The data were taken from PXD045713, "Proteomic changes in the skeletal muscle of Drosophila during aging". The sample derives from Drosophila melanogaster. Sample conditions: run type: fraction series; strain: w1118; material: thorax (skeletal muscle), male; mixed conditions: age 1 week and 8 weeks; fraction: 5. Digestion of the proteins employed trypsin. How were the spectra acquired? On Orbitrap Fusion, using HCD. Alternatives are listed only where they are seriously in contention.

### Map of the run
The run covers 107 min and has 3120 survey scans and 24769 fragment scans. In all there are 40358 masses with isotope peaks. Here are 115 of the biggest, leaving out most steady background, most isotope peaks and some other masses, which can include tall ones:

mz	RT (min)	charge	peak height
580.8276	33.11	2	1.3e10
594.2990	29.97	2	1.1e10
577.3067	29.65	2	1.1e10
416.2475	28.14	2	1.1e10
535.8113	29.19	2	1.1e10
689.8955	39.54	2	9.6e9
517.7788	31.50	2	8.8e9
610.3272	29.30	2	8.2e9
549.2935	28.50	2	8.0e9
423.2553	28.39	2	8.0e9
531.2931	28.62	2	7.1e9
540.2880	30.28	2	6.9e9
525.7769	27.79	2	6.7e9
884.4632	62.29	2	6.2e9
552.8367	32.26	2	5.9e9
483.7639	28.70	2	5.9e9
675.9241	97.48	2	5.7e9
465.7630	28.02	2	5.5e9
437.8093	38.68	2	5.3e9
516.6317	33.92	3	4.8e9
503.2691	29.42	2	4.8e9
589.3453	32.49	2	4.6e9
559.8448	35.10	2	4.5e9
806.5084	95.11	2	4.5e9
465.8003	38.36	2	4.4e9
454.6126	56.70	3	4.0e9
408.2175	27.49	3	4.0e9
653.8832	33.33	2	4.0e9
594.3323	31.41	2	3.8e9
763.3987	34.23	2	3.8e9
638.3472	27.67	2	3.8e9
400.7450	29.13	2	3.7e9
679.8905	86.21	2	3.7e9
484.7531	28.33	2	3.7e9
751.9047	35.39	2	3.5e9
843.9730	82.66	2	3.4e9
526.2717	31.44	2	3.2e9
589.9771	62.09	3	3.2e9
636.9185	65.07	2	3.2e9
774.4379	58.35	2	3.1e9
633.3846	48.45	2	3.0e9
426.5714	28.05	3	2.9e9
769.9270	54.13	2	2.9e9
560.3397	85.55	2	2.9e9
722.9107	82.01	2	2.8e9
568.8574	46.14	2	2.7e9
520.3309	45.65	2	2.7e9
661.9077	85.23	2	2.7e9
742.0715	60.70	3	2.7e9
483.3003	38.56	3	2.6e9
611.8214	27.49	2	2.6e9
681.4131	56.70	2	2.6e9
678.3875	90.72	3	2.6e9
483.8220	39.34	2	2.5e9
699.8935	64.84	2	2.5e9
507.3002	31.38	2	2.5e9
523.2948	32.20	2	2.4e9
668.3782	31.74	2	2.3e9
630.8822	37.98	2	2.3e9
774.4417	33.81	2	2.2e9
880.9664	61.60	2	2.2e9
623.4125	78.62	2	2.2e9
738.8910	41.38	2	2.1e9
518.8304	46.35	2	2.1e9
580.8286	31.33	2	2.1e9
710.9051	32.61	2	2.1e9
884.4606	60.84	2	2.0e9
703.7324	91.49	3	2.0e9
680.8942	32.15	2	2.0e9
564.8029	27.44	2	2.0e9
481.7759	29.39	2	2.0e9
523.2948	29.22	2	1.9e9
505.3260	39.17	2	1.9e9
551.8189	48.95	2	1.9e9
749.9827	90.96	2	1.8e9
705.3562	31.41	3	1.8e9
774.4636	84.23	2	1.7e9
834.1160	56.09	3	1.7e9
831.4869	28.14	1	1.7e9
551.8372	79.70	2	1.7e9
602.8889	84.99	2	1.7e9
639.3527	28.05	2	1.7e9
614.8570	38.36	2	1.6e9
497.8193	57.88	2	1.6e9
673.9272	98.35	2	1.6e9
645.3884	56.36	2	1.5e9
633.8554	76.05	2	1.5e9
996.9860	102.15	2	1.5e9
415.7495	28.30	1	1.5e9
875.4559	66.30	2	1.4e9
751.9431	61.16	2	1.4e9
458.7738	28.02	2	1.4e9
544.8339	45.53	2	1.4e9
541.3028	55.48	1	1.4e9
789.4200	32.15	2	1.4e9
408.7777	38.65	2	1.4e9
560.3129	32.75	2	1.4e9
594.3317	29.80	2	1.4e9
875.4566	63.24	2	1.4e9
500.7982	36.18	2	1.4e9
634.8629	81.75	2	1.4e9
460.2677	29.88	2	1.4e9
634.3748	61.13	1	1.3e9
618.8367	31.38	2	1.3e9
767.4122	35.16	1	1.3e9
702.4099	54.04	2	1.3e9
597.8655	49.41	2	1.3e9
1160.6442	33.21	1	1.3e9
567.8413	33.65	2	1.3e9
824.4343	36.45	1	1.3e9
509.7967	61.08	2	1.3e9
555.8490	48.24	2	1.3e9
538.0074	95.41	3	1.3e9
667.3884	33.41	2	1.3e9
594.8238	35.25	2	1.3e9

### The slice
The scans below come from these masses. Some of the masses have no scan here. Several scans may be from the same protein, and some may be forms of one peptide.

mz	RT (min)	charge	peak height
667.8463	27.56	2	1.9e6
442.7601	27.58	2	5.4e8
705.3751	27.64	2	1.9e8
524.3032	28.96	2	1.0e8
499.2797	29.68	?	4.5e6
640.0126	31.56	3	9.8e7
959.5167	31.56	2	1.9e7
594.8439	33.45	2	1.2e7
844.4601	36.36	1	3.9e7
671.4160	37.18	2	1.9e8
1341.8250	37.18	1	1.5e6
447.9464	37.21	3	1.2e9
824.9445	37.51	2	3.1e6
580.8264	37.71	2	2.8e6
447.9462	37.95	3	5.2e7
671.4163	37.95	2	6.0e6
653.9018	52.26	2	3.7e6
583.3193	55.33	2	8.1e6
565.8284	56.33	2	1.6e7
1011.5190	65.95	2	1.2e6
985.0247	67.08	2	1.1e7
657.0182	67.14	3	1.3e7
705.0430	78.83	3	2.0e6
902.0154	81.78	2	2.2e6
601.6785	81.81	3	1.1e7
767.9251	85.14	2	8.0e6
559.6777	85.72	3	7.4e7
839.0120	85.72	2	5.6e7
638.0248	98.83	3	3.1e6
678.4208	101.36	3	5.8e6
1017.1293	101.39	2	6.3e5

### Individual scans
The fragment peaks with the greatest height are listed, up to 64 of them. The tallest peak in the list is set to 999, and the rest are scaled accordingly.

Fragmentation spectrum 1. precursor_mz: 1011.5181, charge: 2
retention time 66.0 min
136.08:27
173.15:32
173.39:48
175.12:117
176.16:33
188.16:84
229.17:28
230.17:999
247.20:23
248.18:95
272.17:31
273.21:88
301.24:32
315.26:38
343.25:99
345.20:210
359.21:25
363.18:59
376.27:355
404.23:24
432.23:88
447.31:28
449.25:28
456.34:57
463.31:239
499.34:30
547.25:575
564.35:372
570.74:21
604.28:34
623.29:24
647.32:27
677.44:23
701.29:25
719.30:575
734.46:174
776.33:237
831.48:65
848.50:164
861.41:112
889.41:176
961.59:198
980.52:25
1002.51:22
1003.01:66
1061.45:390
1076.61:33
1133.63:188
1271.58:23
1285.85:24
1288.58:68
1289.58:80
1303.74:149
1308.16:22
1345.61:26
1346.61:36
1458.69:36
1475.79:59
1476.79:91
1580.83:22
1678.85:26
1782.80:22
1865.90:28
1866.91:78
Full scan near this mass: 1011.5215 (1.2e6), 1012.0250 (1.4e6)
Fragment matches: y1 (376.27), y2 (463.31), y3 (564.35), y4 (677.44), y5 (734.46), y6 (848.50), y7 (961.59), y8 (1076.61), y9 (1133.63), y11 (1303.74), y13 (1475.79), b1 (345.20), b2 (432.23), b3 (547.25), b4 (604.28), b5 (719.30), b6 (776.33), b7 (889.41), b9 (1061.45), b11 (1288.58), b12 (1345.61), b13 (1458.69), y6-NH3 (831.48), b5-H2O (701.29), a2 (404.23), a7 (861.41), prec-H2O^2+ (1002.51), prec-NH3^2+ (1003.01), intact tag (230.17), b11 13C (1289.58), b12 13C (1346.61), y13 13C (1476.79)
Possible peptides: {"(tmt)-DSDGDGIGDLNGITSK(tmt)": 0.99}
From: alpha-glucosidase (Mal-A7, A1Z7F2)

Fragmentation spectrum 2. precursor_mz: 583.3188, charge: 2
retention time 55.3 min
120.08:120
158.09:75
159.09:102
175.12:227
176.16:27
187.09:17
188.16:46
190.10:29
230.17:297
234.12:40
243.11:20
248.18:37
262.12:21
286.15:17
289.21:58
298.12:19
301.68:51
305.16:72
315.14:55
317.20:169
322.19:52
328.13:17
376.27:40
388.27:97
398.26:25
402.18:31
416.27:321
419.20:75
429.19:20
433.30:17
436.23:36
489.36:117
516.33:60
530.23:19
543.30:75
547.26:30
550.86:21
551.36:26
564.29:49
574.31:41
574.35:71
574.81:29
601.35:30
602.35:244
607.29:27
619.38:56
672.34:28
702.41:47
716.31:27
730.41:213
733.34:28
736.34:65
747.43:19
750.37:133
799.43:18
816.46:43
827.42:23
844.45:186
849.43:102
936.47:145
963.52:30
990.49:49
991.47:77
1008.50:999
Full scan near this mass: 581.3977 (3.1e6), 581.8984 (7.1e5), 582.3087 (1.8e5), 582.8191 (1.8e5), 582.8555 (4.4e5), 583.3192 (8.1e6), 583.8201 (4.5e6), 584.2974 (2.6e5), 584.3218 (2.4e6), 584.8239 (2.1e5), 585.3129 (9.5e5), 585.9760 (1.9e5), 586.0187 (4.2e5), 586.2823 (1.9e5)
Fragment matches: y1 (175.12), y2 (322.19), y3 (436.23), y4 (564.29), y5 (750.37), y6 (849.43), b1 (317.20), b2 (416.27), b3 (602.35), b4 (730.41), b5 (844.45), y1-NH3 (158.09), y2-NH3 (305.16), y3-NH3 (419.20), y4-NH3 (547.26), y5-NH3 (733.34), b2-H2O (398.26), b5-NH3 (827.42), a1 (289.21), a2 (388.27), a3 (574.35), a4 (702.41), a5 (816.46), prec-H2O^2+ (574.31), prec-NH3^2+ (574.81), int(NF-CO) (234.12), int(QN) (243.11), int(NF) (262.12), int(VW) (286.15), int(WQ) (315.14), int(WQN) (429.19), Imm-F (120.08), Imm-W (159.09), intact tag (230.17)
Possible peptides: {"(tmt)-SVWQNFR": 0.99}
From: Cytosol aminopeptidase (loopin-1, Q7K2S9)

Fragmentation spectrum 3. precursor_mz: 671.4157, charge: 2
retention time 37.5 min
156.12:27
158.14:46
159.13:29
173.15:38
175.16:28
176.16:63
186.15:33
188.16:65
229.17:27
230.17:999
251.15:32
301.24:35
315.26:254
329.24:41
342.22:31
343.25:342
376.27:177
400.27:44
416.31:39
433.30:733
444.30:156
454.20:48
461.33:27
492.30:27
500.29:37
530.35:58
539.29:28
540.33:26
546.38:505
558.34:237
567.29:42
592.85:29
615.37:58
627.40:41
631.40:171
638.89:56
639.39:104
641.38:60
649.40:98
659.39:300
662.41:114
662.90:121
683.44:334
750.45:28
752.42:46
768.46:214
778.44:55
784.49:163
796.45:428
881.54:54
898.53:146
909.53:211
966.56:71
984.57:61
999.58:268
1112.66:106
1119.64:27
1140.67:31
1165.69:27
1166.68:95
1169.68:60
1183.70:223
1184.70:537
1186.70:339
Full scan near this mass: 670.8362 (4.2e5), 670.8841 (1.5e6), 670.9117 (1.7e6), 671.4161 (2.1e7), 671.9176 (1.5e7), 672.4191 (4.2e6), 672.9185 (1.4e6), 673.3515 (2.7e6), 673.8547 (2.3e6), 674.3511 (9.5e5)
Fragment matches: y1 (376.27), y2 (433.30), y3 (546.38), y4 (683.44), y4^2+ (342.22), y5 (784.49), y6 (898.53), y7 (999.58), y7^2+ (500.29), b1 (343.25), b2 (444.30), b3 (558.34), b4 (659.39), b5 (796.45), b6 (909.53), b7 (966.56), b3-H2O (540.33), b4-H2O (641.38), b5-H2O (778.44), a1 (315.26), a2 (416.31), a3 (530.35), a4 (631.40), a5 (768.46), a6 (881.54), prec-H2O^2+ (662.41), prec-NH3^2+ (662.90), int(HL) (251.15), int(TNTH) (454.20), intact tag (230.17)
Possible peptides: {"(tmt)-LTNTHLGK(tmt)": 0.99}
From: Myosin heavy chain, muscle (Mhc, P05661)

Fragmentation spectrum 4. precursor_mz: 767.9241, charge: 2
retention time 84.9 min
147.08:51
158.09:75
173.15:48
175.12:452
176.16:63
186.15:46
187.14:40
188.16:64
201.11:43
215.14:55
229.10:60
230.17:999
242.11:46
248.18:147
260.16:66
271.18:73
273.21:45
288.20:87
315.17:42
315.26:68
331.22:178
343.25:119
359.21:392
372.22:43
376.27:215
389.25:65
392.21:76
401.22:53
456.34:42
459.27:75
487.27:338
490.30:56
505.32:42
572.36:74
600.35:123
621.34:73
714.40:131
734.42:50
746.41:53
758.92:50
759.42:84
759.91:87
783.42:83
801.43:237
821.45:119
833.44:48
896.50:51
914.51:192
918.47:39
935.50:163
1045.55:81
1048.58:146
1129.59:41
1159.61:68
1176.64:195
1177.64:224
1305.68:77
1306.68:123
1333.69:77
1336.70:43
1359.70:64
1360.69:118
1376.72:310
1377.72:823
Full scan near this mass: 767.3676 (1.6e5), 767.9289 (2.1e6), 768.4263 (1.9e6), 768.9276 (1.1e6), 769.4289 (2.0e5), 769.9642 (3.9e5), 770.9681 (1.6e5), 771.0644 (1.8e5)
Fragment matches: y1 (175.12), y2 (288.20), y3 (389.25), y4 (490.30), y5 (621.34), y6 (734.42), y7 (821.45), y8 (935.50), y9 (1048.58), y10 (1176.64), b1 (359.21), b2 (487.27), b3 (600.35), b4 (714.40), b5 (801.43), b6 (914.51), b7 (1045.55), y1-NH3 (158.09), y2-NH3 (271.18), y3-NH3 (372.22), y8-NH3 (918.47), y10-NH3 (1159.61), b5-H2O (783.42), b6-H2O (896.50), a1 (331.22), a2 (459.27), a3 (572.36), prec-H2O^2+ (758.92), prec-NH3^2+ (759.42), int(TL-CO) (187.14), int(TL) (215.14), int(LNS) (315.17), intact tag (230.17), prec-NH3^2+ 13C (759.91), y10 13C (1177.64)
Possible peptides: {"(tmt)-EQLNSLMTTLR": 0.99}
From: Myosin heavy chain, muscle (Mhc, P05661)

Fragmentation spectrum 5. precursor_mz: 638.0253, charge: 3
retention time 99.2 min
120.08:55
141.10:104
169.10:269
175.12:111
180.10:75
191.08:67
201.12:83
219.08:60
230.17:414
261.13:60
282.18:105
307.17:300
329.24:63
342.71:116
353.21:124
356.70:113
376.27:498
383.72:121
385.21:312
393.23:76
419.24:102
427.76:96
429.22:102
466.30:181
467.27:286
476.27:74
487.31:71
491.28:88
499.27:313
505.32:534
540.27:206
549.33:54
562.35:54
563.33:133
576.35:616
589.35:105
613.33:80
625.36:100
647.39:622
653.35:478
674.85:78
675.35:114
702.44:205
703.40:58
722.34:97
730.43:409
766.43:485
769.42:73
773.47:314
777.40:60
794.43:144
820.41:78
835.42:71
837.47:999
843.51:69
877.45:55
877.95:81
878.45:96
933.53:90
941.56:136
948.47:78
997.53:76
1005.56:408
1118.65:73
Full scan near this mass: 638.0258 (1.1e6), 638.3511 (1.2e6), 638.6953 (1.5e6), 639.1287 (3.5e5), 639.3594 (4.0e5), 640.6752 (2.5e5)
Fragment matches: y1 (376.27), y2 (505.32), y3 (576.35), y4 (647.39), y5 (794.43), b1 (393.23), b2 (540.27), b3 (653.35), b4 (766.43), b5 (837.47), b7 (1005.56), b8 (1118.65), y2-H2O (487.31), y5-CH4SO (730.43), y5-NH3 (777.40), y6-CH4SO (843.51), b2-CH4SO (476.27), b3-CH4SO (589.35), b4-CH4SO (702.44), b5-CH4SO (773.47), b7-CH4SO (941.56), a3 (625.36), int(AP-CO) (141.10), int(AP) (169.10), int(M(ox)A-CO) (191.08), int(M(ox)A) (219.08), int(M(ox)I) (261.13), int(LAP) (282.18), int(LAPA) (353.21), int(PAIM(ox)) (429.22), intact tag (230.17)
Possible peptides: {"(tmt)-YM(ox)ILAPAIM(ox)AAEK(tmt)": 0.99}
From: Isoform 11e of Myosin heavy chain, muscle (Mhc, P05661-13)

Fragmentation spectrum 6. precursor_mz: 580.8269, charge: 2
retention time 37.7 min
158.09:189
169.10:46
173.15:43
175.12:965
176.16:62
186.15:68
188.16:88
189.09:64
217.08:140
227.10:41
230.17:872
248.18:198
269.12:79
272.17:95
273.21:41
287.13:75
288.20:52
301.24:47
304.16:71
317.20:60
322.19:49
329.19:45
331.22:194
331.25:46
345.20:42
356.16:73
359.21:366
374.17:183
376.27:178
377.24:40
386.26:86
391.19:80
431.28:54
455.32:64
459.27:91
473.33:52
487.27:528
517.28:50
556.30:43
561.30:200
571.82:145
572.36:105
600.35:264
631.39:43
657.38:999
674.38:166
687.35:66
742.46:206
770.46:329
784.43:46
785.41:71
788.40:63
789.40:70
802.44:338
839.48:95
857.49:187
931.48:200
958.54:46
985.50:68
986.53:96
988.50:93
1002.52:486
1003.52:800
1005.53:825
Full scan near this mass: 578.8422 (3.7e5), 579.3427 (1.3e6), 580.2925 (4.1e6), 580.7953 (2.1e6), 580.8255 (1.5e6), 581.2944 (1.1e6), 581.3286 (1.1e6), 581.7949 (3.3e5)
Fragment matches: y1 (175.12), y2 (304.16), y3 (391.19), y5 (561.30), y6 (674.38), y7 (802.44), b1 (359.21), b2 (487.27), b3 (600.35), b4 (657.38), b5 (770.46), b6 (857.49), b7 (986.53), y1-NH3 (158.09), y2-NH3 (287.13), y3-NH3 (374.17), y7-H2O (784.43), y7-NH3 (785.41), b6-H2O (839.48), a1 (331.22), a2 (459.27), a3 (572.36), a5 (742.46), a7 (958.54), prec-H2O^2+ (571.82), int(SE-CO) (189.09), int(SE) (217.08), intact tag (230.17)
Possible peptides: {"(tmt)-EQLGISER": 0.99}
From: Myosin heavy chain, muscle (Mhc, P05661)

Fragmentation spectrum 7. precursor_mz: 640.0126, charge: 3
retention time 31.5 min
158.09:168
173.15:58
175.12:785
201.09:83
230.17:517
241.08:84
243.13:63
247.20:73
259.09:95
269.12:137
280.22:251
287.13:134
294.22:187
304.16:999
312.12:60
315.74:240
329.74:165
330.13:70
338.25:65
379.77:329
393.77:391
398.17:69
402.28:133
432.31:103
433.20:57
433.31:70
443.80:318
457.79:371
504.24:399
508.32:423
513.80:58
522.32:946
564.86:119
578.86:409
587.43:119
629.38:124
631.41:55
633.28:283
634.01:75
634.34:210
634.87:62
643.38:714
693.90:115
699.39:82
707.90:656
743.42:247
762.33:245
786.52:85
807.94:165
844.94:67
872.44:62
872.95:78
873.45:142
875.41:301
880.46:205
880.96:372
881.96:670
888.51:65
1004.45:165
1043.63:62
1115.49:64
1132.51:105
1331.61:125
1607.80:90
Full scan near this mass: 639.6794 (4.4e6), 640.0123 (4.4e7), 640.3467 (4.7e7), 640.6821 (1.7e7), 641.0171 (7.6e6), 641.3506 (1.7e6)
Fragment matches: y1 (175.12), y2 (304.16), y3 (433.20), y4 (504.24), y5 (633.28), y6 (762.33), y7 (875.41), y8 (1004.45), y9 (1132.51), y11 (1331.61), b1 (587.43), b1^2+ (294.22), b2^2+ (329.74), b3 (786.52), b3^2+ (393.77), b4^2+ (457.79), b5 (1043.63), b5^2+ (522.32), b6^2+ (578.86), b7^2+ (643.38), b8^2+ (707.90), b9^2+ (743.42), b10^2+ (807.94), y1-NH3 (158.09), y2-NH3 (287.13), y9-NH3 (1115.49), b5-NH3^2+ (513.80), b7-NH3^2+ (634.87), b8-NH3^2+ (699.39), prec-H2O^3+ (634.01), prec-NH3^3+ (634.34), int(EA) (201.09), int(EE-H2O) (241.08), int(EL) (243.13), int(EE) (259.09), int(EEA-H2O) (312.12), int(EEA) (330.13), intact tag (230.17)
Possible peptides: {"(tmt)-K(tmt)AQQELEEAEER": 0.99}
From: Myosin heavy chain, muscle (Mhc, P05661)

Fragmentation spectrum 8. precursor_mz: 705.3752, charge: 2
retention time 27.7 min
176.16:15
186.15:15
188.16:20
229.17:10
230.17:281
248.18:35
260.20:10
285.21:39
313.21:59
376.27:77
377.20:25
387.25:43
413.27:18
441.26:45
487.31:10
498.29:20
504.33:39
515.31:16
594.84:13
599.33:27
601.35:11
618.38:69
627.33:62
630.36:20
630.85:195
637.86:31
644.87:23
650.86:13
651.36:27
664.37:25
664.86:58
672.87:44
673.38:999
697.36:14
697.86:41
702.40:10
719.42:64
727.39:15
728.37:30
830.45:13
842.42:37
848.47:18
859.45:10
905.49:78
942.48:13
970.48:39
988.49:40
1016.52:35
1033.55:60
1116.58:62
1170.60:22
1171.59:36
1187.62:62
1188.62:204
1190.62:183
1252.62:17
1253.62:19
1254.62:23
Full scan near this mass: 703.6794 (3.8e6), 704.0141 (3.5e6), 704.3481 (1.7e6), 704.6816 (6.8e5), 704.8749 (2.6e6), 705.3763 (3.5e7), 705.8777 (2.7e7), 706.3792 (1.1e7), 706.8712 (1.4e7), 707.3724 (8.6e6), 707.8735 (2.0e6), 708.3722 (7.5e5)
Fragment matches: y1 (376.27), y2 (504.33), y3 (618.38), y4 (719.42), y5 (848.47), y6 (905.49), y7 (1033.55), b1 (377.20), y2-NH3 (487.31), y3-NH3 (601.35), y4-NH3 (702.40), y5-H2O (830.45), y7-NH3 (1016.52), b2-CH4SO (441.26), b3-CH4SO (498.29), b4-CH4SO (627.33), b5-CH4SO (728.37), b6-CH4SO (842.42), b7-CH4SO (970.48), prec-CH4SO^2+ (673.38), intact tag (230.17)
Possible peptides: {"(tmt)-M(ox)QGETNQK(tmt)": 0.90}
From: Myosin heavy chain, muscle (Mhc, P05661)

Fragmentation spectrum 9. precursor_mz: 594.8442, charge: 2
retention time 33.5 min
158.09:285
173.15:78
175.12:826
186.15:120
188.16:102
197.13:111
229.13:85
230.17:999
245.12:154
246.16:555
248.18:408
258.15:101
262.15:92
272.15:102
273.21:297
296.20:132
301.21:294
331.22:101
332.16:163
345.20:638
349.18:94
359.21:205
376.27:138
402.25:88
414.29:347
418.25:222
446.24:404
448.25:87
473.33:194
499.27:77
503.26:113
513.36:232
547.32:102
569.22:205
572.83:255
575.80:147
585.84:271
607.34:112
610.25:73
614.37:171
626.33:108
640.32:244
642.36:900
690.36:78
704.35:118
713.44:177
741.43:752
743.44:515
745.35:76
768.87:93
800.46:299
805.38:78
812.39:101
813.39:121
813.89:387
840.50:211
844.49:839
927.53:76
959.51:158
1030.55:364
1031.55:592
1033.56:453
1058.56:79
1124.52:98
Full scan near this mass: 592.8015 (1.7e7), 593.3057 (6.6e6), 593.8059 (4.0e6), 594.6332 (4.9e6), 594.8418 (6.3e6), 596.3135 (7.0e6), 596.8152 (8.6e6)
Fragment matches: y1 (175.12), y2 (262.15), y3 (349.18), y4 (448.25), y5 (547.32), y7 (743.44), y8 (844.49), b1 (345.20), b2 (446.24), b4 (642.36), b5 (741.43), b6 (840.50), b7 (927.53), y1-NH3 (158.09), y2-NH3 (245.12), y3-NH3 (332.16), a2 (418.25), a4 (614.37), a5 (713.44), prec-H2O^2+ (585.84), int(PV) (197.13), int(PVV) (296.20), intact tag (230.17)
Possible peptides: {"(tmt)-DTPVVVSSR": 0.99}
From: L-dopachrome tautomerase yellow-f2 (yellow-f2, Q9VG08)

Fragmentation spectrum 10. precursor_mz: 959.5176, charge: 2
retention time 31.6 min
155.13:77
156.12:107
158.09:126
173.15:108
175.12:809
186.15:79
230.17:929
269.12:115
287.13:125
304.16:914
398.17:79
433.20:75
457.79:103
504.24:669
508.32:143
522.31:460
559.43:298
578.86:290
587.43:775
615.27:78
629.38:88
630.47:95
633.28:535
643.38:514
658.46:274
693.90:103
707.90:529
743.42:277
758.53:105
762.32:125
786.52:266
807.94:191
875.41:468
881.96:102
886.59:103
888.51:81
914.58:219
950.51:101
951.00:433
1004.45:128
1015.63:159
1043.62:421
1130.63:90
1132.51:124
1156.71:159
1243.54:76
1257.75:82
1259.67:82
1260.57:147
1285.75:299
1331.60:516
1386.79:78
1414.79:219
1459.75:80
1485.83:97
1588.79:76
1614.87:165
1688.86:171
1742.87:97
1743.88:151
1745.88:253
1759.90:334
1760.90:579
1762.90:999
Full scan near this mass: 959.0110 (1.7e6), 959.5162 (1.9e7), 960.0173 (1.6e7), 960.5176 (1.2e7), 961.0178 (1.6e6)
The same neutral mass as scan 7, in a different charge state and at about the same time. Recurring here: scan 7's y3, y4, y5, y6, y7, y8, y9 and y11.
Fragment matches: y1 (175.12), y2 (304.16), y3 (433.20), y4 (504.24), y5 (633.28), y6 (762.32), y7 (875.41), y8 (1004.45), y9 (1132.51), y10 (1260.57), y11 (1331.60), b1 (587.43), b2 (658.46), b3 (786.52), b4 (914.58), b5 (1043.62), b6 (1156.71), b6^2+ (578.86), b7 (1285.75), b7^2+ (643.38), b8 (1414.79), b8^2+ (707.90), b9 (1485.83), b9^2+ (743.42), b10 (1614.87), b10^2+ (807.94), y1-NH3 (158.09), y2-NH3 (287.13), y5-H2O (615.27), y10-NH3 (1243.54), a1 (559.43), a2 (630.47), a3 (758.53), a4 (886.59), a5 (1015.63), a7 (1257.75), a8 (1386.79), prec-H2O^2+ (950.51), prec-NH3^2+ (951.00), intact tag (230.17)
Possible peptides: {"(tmt)-K(tmt)AQQELEEAEER": 0.99}
From: Myosin heavy chain, muscle (Mhc, P05661)

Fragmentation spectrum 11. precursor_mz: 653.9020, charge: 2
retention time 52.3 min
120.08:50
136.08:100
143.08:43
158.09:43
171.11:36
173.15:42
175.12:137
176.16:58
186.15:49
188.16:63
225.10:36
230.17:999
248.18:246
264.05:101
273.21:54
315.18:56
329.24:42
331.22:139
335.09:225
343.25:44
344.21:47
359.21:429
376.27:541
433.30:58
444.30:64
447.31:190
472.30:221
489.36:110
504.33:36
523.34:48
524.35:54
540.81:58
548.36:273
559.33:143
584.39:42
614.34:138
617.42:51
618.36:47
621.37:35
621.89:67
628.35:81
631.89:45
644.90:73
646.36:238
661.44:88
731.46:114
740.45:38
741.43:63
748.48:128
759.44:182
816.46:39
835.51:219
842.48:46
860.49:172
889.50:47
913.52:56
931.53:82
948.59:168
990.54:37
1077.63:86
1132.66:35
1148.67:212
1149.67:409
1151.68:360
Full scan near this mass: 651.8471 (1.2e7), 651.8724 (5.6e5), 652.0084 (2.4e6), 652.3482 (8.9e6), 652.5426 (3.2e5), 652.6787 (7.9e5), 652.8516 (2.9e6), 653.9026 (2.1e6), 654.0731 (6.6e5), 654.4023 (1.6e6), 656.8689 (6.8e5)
Fragment matches: y1 (376.27), y2 (447.31), y3 (548.36), y4 (661.44), y5 (748.48), y6 (835.51), y7 (948.59), b1 (359.21), b2 (472.30), b3 (559.33), b4 (646.36), b5 (759.44), b6 (860.49), b7 (931.53), y5-NH3 (731.46), b4-H2O (628.35), b5-H2O (741.43), b6-H2O (842.48), b7-H2O (913.52), a1 (331.22), a2 (444.30), a4 (618.36), prec-H2O^2+ (644.90), intact tag (230.17)
Possible peptides: {"(tmt)-ELSSITAK(tmt)": 0.99}
From: Myosin heavy chain, muscle (Mhc, P05661)

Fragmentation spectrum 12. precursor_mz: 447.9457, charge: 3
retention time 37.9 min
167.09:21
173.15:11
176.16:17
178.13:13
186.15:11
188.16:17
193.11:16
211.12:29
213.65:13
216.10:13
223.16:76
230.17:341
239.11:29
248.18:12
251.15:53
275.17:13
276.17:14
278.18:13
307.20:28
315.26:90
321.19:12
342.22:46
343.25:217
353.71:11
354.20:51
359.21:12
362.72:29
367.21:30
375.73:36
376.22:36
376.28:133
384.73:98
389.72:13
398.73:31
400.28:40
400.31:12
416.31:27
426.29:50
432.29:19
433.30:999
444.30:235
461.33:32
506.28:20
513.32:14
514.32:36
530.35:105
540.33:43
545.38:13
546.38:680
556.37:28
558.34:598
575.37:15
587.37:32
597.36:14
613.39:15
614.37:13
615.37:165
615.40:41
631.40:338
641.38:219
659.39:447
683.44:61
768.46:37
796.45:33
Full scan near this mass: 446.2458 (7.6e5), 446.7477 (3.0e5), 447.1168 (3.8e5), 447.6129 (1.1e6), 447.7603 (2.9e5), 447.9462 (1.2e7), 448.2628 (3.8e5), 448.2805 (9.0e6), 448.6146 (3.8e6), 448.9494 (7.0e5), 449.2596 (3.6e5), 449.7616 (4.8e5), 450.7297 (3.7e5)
Same neutral mass as scan 3, at another charge and at about the same time. The peaks in common include that scan's b3, b4, b5, y1, y2, y3, y4 and y4^2+.
Fragment matches: y1 (376.28), y2 (433.30), y3 (546.38), y4 (683.44), y4^2+ (342.22), b1 (343.25), b2 (444.30), b3 (558.34), b4 (659.39), b5 (796.45), b5^2+ (398.73), b2-H2O (426.29), b3-H2O (540.33), b4-H2O (641.38), b5-H2O^2+ (389.72), a1 (315.26), a2 (416.31), a3 (530.35), a4 (631.40), a5 (768.46), int(TH-CO) (211.12), int(TN) (216.10), int(HL-CO) (223.16), int(TH) (239.11), int(HL) (251.15), intact tag (230.17)
Possible peptides: {"(tmt)-LTNTHLGK(tmt)": 0.99}
From: Myosin heavy chain, muscle (Mhc, P05661)

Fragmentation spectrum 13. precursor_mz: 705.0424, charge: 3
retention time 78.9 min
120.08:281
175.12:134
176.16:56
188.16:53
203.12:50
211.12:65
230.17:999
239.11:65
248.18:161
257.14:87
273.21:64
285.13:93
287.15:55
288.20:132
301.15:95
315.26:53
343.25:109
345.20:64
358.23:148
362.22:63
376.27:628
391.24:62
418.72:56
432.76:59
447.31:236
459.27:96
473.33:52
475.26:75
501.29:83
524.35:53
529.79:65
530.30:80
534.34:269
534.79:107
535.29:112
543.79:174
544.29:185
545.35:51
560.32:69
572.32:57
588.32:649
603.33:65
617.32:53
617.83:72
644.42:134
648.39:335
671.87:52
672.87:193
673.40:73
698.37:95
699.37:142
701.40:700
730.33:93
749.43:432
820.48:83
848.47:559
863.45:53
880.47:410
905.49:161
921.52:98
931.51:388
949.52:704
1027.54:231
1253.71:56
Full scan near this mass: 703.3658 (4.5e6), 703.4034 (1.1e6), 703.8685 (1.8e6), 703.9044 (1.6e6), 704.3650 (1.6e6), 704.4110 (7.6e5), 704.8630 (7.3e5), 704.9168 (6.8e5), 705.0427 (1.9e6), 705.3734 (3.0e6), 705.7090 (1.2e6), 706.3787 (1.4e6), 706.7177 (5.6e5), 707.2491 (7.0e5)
Fragment matches: y1 (376.27), y2 (447.31), y3 (534.34), y4 (648.39), y5 (749.43), y6 (880.47), y7 (1027.54), b1 (358.23), b2 (459.27), b3 (588.32), b4 (701.40), b5 (848.47), b6 (949.52), b7^2+ (543.79), b8^2+ (617.32), y6-NH3 (863.45), b6-H2O (931.51), b7-H2O^2+ (534.79), a3 (560.32), a4 (673.40), a5 (820.48), a6 (921.52), prec-NH3^3+ (699.37), int(TH-CO) (211.12), int(TH) (239.11), int(HF-CO) (257.14), int(HF) (285.13), Imm-F (120.08), intact tag (230.17), b7-H2O^2+ 13C (535.29), b7^2+ 13C (544.29), b8^2+ 13C (617.83)
Possible peptides: {"(tmt)-QTEIFTHFMTNSAK(tmt)": 0.99}
From: Chromatin-remodeling complex ATPase chain Iswi (Iswi, Q24368)

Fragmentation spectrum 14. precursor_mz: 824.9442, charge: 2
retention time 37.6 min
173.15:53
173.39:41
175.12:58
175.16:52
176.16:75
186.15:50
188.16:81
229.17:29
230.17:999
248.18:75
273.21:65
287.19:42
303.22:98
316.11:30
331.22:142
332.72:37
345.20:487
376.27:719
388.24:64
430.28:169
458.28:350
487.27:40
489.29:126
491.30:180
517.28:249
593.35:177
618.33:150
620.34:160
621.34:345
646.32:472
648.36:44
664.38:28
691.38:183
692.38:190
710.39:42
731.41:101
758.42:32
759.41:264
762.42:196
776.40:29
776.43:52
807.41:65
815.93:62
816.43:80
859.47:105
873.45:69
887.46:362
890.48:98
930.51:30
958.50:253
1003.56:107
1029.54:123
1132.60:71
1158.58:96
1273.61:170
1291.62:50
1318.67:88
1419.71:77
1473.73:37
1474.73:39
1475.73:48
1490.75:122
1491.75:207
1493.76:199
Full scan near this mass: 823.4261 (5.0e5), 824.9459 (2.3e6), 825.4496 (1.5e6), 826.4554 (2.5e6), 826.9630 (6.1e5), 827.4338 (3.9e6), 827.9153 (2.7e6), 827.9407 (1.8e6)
Fragment matches: y1 (376.27), y2 (491.30), y3 (620.34), y4 (691.38), y5 (762.42), y6 (890.48), y7 (1003.56), y8 (1132.60), y10 (1318.67), b1 (331.22), b2 (388.24), b3 (517.28), b4 (646.32), b5 (759.41), b6 (887.46), b7 (958.50), b8 (1029.54), b9 (1158.58), b10 (1273.61), y6-NH3 (873.45), a1 (303.22), a3 (489.29), a4 (618.33), a5 (731.41), a6 (859.47), a7 (930.51), prec-H2O^2+ (815.93), prec-NH3^2+ (816.43), int(GEE) (316.11), intact tag (230.17)
Possible peptides: {"(tmt)-TGEELQAAEDK(tmt)": 0.99}
From: Myosin heavy chain, muscle (Mhc, P05661)

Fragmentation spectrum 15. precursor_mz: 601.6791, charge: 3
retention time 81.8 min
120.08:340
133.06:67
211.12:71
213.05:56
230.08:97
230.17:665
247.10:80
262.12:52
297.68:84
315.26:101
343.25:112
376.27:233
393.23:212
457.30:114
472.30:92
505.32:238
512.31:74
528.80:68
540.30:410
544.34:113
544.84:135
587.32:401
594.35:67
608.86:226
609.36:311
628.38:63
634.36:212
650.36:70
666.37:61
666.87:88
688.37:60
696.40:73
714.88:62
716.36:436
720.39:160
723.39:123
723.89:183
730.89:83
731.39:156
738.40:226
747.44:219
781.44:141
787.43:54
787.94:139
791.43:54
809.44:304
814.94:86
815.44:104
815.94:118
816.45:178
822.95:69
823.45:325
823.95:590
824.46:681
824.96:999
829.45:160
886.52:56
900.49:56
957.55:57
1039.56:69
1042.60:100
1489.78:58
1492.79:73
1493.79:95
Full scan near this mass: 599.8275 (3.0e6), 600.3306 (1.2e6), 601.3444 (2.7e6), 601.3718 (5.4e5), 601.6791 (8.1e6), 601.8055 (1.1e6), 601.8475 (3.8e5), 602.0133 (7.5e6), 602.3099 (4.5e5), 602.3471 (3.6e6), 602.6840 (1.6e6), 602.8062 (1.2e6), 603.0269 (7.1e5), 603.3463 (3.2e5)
Fragment matches: y1 (376.27), y2 (505.32), y3 (634.36), y4 (747.44), y7^2+ (544.34), y8^2+ (608.86), y9^2+ (666.37), y10^2+ (730.89), b1 (343.25), b2 (472.30), b3 (587.32), b4 (716.36), b5 (829.45), b6 (900.49), b7^2+ (528.80), y5-NH3 (886.52), y6-NH3 (957.55), b7-NH3 (1039.56), a1 (315.26), a4 (688.37), intact tag (230.17), y7^2+ 13C (544.84), y8^2+ 13C (609.36), y9^2+ 13C (666.87)
Possible peptides: {"(tmt)-IEDEIARLEEK(tmt)": 0.99}
From: Myosin heavy chain, muscle (Mhc, P05661)

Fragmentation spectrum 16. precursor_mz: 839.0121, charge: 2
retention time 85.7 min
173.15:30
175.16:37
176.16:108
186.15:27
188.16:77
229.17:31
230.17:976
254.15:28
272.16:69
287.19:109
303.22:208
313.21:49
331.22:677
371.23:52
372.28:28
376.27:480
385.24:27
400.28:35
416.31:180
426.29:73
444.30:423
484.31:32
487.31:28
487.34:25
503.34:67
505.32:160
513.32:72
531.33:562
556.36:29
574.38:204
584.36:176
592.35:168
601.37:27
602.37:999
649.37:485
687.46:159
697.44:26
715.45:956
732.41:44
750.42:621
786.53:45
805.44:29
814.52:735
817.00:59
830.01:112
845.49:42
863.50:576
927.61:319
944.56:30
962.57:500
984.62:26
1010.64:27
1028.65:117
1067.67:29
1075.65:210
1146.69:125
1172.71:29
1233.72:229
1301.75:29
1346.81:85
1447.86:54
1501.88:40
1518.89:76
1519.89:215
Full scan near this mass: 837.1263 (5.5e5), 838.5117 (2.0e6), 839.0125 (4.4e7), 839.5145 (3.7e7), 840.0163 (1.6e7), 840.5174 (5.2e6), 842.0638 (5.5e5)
Fragment matches: y1 (376.27), y2 (505.32), y3 (592.35), y4 (649.37), y5 (750.42), y6 (863.50), y7 (962.57), y8 (1075.65), y9 (1146.69), y10 (1233.72), y11 (1346.81), b1 (331.22), b2 (444.30), b3 (531.33), b4 (602.37), b5 (715.45), b6 (814.52), b7 (927.61), b8 (1028.65), b10 (1172.71), b11 (1301.75), y2-H2O (487.31), y5-H2O (732.41), y6-H2O (845.49), y7-H2O (944.56), b2-H2O (426.29), b3-H2O (513.32), b4-H2O (584.36), b5-H2O (697.44), b8-H2O (1010.64), b9-H2O (1067.67), a1 (303.22), a2 (416.31), a3 (503.34), a4 (574.38), a5 (687.46), a6 (786.53), prec-H2O^2+ (830.01), int(ISA-H2O) (254.15), int(ISA) (272.16), int(SAIV) (371.23), int(ISAI) (385.24), intact tag (230.17)
Possible peptides: {"(tmt)-TISAIVLTGSEK(tmt)": 0.99}
From: Probable enoyl-CoA hydratase, mitochondrial (Echs1, Q7JR58)

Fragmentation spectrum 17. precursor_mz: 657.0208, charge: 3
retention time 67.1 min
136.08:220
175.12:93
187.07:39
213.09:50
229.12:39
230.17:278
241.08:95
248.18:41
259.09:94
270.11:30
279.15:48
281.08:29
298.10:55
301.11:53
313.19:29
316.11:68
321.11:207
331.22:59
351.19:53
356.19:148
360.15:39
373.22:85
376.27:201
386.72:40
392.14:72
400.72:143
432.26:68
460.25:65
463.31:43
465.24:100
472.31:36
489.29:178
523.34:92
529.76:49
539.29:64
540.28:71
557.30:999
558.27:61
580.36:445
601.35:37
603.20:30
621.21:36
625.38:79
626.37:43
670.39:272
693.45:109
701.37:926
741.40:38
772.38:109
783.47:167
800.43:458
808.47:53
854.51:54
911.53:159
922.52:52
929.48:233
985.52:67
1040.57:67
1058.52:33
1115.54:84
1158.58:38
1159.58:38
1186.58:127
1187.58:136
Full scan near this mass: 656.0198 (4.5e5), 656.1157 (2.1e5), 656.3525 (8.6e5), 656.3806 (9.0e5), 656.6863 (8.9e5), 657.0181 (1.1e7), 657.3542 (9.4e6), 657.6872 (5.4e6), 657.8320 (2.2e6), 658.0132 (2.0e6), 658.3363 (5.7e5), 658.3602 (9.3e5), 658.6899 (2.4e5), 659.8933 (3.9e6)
Fragment matches: y1 (175.12), y3 (373.22), y4 (460.25), y5 (557.30), y5^2+ (279.15), y6 (670.39), y7 (783.47), y8 (854.51), y9 (911.53), y10 (1040.57), b1 (331.22), b2 (432.26), b3 (489.29), b5 (701.37), b6 (800.43), b7 (929.48), b8 (1058.52), b9 (1115.54), b10 (1186.58), y3-NH3 (356.19), y5-H2O (539.29), y5-NH3 (540.28), a10 (1158.58), int(EG) (187.07), int(PD) (213.09), int(VE) (229.12), int(EE-H2O) (241.08), int(EE) (259.09), int(GPD) (270.11), int(EEG-H2O) (298.10), int(EEG) (316.11), intact tag (230.17), a10 13C (1159.58), b10 13C (1187.58)
Possible peptides: {"(tmt)-TTGPDVEEGALLPSPTR": 0.99}
From: Nuclear protein MDM1 (Dmel\CG17816, A8JQV3)

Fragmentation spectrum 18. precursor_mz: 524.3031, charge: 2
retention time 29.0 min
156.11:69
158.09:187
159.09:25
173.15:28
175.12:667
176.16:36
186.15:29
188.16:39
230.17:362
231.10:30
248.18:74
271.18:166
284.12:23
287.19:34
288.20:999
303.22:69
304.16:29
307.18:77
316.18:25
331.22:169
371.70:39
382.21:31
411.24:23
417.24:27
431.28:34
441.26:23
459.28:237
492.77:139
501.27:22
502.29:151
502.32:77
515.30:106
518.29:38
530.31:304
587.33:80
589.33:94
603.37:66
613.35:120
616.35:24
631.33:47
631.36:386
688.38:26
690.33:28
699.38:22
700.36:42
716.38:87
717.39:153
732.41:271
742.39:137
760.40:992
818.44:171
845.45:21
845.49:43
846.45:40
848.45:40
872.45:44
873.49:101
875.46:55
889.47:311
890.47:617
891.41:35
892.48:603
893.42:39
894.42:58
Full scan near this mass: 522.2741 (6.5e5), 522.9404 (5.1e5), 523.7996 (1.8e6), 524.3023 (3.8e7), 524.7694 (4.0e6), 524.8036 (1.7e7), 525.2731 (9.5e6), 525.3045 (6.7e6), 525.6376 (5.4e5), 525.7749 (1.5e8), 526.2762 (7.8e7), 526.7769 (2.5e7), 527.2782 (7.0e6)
Fragment matches: y1 (175.12), y2 (288.20), y3 (417.24), y4 (518.29), y5 (589.33), y6 (717.39), b1 (331.22), b2 (459.28), b3 (530.31), b4 (631.36), b5 (760.40), b6 (873.49), y1-NH3 (158.09), y2-NH3 (271.18), y4-NH3 (501.27), y6-H2O (699.38), y6-NH3 (700.36), b2-H2O (441.26), b4-H2O (613.35), b5-H2O (742.39), a1 (303.22), a2 (431.28), a3 (502.32), a4 (603.37), a5 (732.41), a6 (845.49), prec-H2O^2+ (515.30), int(TE) (231.10), intact tag (230.17)
Possible peptides: {"(tmt)-TQATELR": 0.99}
From: RNA-binding protein lark (lark, Q94901)

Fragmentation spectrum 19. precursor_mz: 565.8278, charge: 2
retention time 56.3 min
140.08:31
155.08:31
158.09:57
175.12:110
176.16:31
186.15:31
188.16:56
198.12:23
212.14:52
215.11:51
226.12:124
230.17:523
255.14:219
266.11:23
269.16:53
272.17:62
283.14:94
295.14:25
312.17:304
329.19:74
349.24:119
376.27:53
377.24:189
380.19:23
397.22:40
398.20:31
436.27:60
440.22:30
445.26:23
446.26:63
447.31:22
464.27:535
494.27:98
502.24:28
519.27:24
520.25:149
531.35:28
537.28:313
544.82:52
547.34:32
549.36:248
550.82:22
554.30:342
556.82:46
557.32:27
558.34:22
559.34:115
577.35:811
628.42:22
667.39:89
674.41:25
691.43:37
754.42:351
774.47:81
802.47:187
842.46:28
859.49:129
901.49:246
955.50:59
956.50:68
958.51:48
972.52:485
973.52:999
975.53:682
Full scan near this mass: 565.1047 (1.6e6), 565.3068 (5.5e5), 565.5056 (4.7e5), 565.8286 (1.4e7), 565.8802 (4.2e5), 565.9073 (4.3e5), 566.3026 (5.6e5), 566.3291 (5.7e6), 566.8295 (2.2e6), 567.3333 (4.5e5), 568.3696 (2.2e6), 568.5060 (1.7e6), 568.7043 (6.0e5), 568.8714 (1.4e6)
Fragment matches: y1 (175.12), y2 (272.17), y3 (329.19), y5 (554.30), y6 (667.39), y7 (754.42), b1 (377.24), b2 (464.27), b3 (577.35), b4 (674.41), b5 (802.47), b6 (859.49), y1-NH3 (158.09), y2-NH3 (255.14), y3-NH3 (312.17), y4-NH3 (440.22), y5-NH3 (537.28), b2-H2O (446.26), b3-H2O (559.34), b6-NH3 (842.46), a1 (349.24), a2 (436.27), a3 (549.36), a5 (774.47), prec-H2O^2+ (556.82), prec-NH3^2+ (557.32), int(GP) (155.08), int(PQ-CO) (198.12), int(PQ) (226.12), int(PQG) (283.14), int(PQGP) (380.19), intact tag (230.17)
Possible peptides: {"(tmt)-FSIPQGPR": 0.99}
From: LD32381p (Dmel\CG11975, Q9VHJ2)

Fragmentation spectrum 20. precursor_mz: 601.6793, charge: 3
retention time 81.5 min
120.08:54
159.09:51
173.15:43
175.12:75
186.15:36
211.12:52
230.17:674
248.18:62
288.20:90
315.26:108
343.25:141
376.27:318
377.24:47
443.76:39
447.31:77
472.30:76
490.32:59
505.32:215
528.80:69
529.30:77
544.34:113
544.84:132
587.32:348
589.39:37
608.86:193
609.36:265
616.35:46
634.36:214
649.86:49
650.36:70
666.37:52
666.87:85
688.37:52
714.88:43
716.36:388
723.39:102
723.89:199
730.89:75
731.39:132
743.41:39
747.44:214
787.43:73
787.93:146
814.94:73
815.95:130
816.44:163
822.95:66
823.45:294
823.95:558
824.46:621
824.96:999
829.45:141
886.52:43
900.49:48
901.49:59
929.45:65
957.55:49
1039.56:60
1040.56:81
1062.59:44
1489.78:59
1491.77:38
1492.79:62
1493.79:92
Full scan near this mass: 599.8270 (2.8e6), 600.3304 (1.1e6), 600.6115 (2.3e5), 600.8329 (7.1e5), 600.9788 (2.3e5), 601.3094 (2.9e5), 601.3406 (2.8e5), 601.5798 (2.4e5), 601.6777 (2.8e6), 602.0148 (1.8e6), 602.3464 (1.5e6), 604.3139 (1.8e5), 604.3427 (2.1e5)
The same precursor as scan 15 and at about the same time. Recurring here: scan 15's y1, y2, y3, y4, y7^2+, y8^2+, y9^2+ and y10^2+.
Fragment matches: y1 (376.27), y2 (505.32), y3 (634.36), y4 (747.44), y7^2+ (544.34), y8^2+ (608.86), y9^2+ (666.37), y10^2+ (730.89), b1 (343.25), b2 (472.30), b3 (587.32), b4 (716.36), b5 (829.45), b6 (900.49), b7^2+ (528.80), b9^2+ (649.86), y3-H2O (616.35), y5-NH3 (886.52), y5-NH3^2+ (443.76), y6-NH3 (957.55), b7-NH3 (1039.56), a1 (315.26), a4 (688.37), intact tag (230.17), b7^2+ 13C (529.30), y7^2+ 13C (544.84), y8^2+ 13C (609.36), b9^2+ 13C (650.36), y9^2+ 13C (666.87), y10^2+ 13C (731.39)
Possible peptides: {"(tmt)-IEDEIARLEEK(tmt)": 0.99}
From: Myosin heavy chain, muscle (Mhc, P05661)

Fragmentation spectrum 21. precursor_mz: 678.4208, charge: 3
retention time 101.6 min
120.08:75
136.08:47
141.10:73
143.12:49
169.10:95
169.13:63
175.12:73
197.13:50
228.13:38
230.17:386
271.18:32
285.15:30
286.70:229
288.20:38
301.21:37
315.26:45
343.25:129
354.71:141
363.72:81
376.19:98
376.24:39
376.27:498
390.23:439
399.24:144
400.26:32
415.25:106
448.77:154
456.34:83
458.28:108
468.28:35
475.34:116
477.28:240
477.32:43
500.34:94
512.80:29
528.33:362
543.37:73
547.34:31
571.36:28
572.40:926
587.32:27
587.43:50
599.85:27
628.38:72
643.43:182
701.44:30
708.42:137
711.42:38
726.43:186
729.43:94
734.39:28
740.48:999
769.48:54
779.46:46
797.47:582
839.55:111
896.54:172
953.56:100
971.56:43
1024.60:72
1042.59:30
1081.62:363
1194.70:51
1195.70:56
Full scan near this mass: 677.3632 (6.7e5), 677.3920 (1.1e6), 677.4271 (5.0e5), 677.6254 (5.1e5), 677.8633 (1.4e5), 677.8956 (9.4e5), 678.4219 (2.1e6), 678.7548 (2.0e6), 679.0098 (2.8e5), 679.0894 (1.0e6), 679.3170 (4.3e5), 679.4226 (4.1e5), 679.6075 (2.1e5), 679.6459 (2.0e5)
Fragment matches: y1 (376.27), y2 (475.34), y3 (572.40), y3^2+ (286.70), y4 (643.43), y5 (740.48), y6 (839.55), b1 (301.21), b2 (415.25), b3 (528.33), b5 (726.43), b6 (797.47), b7 (896.54), b8 (953.56), b9 (1024.60), b10 (1081.62), b11 (1194.70), b5-H2O (708.42), b6-H2O (779.46), a3 (500.34), a6 (769.48), int(PA-CO) (141.10), int(PA) (169.10), int(VP-CO) (169.13), int(VP) (197.13), int(NL) (228.13), int(VGAG) (285.15), intact tag (230.17), b11 13C (1195.70)
Possible peptides: {"(tmt)-ANLPTAVGAGIVPAPVK(tmt)": 0.99}
From: LD18126p (EG:171D11.2, Q8SWW9)

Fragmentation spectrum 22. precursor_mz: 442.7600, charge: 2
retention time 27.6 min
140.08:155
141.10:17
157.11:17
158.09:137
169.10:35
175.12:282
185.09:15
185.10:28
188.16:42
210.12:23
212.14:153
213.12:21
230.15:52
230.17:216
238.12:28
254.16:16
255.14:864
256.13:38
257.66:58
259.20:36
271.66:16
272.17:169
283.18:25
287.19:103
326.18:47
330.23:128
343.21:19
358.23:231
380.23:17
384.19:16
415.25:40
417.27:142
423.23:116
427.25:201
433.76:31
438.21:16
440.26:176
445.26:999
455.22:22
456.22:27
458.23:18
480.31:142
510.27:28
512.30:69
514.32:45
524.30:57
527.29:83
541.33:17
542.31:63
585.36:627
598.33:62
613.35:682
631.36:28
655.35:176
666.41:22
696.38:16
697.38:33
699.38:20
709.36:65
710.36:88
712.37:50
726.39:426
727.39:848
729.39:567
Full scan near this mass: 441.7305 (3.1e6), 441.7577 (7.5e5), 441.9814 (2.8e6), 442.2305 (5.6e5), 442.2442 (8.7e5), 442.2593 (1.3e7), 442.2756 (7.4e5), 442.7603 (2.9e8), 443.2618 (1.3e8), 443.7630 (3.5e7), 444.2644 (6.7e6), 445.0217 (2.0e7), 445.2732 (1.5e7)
Fragment matches: y1 (175.12), y2 (272.17), y3 (343.21), y4 (440.26), y5 (527.29), y6 (598.33), b1 (287.19), b2 (358.23), b3 (445.26), b4 (542.31), b5 (613.35), y1-H2O (157.11), y1-NH3 (158.09), y2-H2O (254.16), y2-NH3 (255.14), y3-NH3 (326.18), y4-NH3 (423.23), y5-NH3 (510.27), b3-H2O (427.25), b4-H2O (524.30), a1 (259.20), a2 (330.23), a3 (417.27), a4 (514.32), a5 (585.36), prec-H2O^2+ (433.76), int(PA-CO) (141.10), int(PA) (169.10), int(SP) (185.09), int(ASP-H2O) (238.12), int(ASP) (256.13), intact tag (230.17)
Possible peptides: {"(tmt)-GASPAPR": 0.99}
From: Myosin heavy chain, muscle (Mhc, P05661)

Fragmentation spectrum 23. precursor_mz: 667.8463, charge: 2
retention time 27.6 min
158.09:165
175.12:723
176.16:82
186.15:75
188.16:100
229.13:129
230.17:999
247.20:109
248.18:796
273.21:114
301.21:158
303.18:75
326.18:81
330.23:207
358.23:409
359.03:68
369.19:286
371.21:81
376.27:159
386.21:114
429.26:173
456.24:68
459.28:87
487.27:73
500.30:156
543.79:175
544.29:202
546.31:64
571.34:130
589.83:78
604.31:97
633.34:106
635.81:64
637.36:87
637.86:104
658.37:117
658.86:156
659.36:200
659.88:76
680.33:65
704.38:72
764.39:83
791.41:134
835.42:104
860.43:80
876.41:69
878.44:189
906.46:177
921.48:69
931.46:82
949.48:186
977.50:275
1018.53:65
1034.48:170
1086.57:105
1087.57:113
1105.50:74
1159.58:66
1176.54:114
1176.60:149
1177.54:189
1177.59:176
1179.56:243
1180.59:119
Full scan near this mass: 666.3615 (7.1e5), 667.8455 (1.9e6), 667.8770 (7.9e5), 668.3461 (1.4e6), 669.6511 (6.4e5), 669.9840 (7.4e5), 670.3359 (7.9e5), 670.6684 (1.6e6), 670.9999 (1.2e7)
Fragment matches: y1 (175.12), y4 (386.21), y10 (876.41), y12 (1034.48), b1 (301.21), b2 (358.23), b3 (459.28), b4 (546.31), b5 (633.34), b6 (704.38), b7 (791.41), b8 (878.44), b9 (949.48), y1-NH3 (158.09), y4-NH3 (369.19), b8-H2O (860.43), b9-H2O (931.46), a1 (273.21), a2 (330.23), a9 (921.48), intact tag (230.17)
Possible peptides: {"(tmt)-AGTSSASSAPGGR": 0.99}
From: Sarcomere length short, isoform B (sals, Q9VGN4)

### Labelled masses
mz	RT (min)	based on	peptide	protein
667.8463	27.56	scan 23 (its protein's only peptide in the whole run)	(tmt)-AGTSSASSAPGGR	sals (rests on one peptide)
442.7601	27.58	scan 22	(tmt)-GASPAPR	Mhc
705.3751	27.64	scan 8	(tmt)-M(ox)QGETNQK(tmt)	Mhc
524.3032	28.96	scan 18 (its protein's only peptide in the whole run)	(tmt)-TQATELR	lark (rests on one peptide)
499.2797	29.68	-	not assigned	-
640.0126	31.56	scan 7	(tmt)-K(tmt)AQQELEEAEER	Mhc
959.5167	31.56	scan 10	(tmt)-K(tmt)AQQELEEAEER	Mhc
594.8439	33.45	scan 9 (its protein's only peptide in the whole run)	(tmt)-DTPVVVSSR	yellow-f2 (rests on one peptide)
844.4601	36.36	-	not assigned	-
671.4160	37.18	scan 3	(tmt)-LTNTHLGK(tmt)	Mhc
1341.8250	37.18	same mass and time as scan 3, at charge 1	(tmt)-LTNTHLGK(tmt)	Mhc
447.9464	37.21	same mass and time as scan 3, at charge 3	(tmt)-LTNTHLGK(tmt)	Mhc
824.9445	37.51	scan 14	(tmt)-TGEELQAAEDK(tmt)	Mhc
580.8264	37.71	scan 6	(tmt)-EQLGISER	Mhc
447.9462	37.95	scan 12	(tmt)-LTNTHLGK(tmt)	Mhc
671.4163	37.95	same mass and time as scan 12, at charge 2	(tmt)-LTNTHLGK(tmt)	Mhc
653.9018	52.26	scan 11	(tmt)-ELSSITAK(tmt)	Mhc
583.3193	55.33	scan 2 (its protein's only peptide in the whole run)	(tmt)-SVWQNFR	loopin-1 (rests on one peptide)
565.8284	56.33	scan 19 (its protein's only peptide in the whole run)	(tmt)-FSIPQGPR	LD32381p (Q9VHJ2) (rests on one peptide)
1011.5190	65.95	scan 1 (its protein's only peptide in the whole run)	(tmt)-DSDGDGIGDLNGITSK(tmt)	Mal-A7 (rests on one peptide)
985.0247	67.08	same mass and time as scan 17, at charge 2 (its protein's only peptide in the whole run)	(tmt)-TTGPDVEEGALLPSPTR	Nuclear protein MDM1 (A8JQV3) (rests on one peptide)
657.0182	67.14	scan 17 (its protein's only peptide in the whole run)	(tmt)-TTGPDVEEGALLPSPTR	Nuclear protein MDM1 (A8JQV3) (rests on one peptide)
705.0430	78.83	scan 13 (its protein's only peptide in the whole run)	(tmt)-QTEIFTHFMTNSAK(tmt)	Iswi (rests on one peptide)
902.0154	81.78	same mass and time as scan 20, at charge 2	(tmt)-IEDEIARLEEK(tmt)	Mhc
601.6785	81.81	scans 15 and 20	(tmt)-IEDEIARLEEK(tmt)	Mhc
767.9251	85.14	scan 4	(tmt)-EQLNSLMTTLR	Mhc
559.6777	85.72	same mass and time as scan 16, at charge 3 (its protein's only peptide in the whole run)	(tmt)-TISAIVLTGSEK(tmt)	Echs1 (rests on one peptide)
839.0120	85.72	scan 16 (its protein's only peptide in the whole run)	(tmt)-TISAIVLTGSEK(tmt)	Echs1 (rests on one peptide)
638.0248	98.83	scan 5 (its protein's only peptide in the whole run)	(tmt)-YM(ox)ILAPAIM(ox)AAEK(tmt)	Mhc (rests on one peptide)
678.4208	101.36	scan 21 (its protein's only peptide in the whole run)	(tmt)-ANLPTAVGAGIVPAPVK(tmt)	EG:171D11.2 (rests on one peptide)
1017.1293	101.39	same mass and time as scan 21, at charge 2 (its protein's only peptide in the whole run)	(tmt)-ANLPTAVGAGIVPAPVK(tmt)	EG:171D11.2 (rests on one peptide)

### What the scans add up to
- Scans 3, 4, 6, 7, 8, 10, 11, 12, 14, 15, 20 and 22: 9 peptides of Myosin heavy chain, muscle (Mhc, P05661). These scans cover residues 551-558, 654-664, 844-854, 997-1015, 1085-1092, 1668-1675, 1897-1908 and 1931-1937 of its 1962 residues.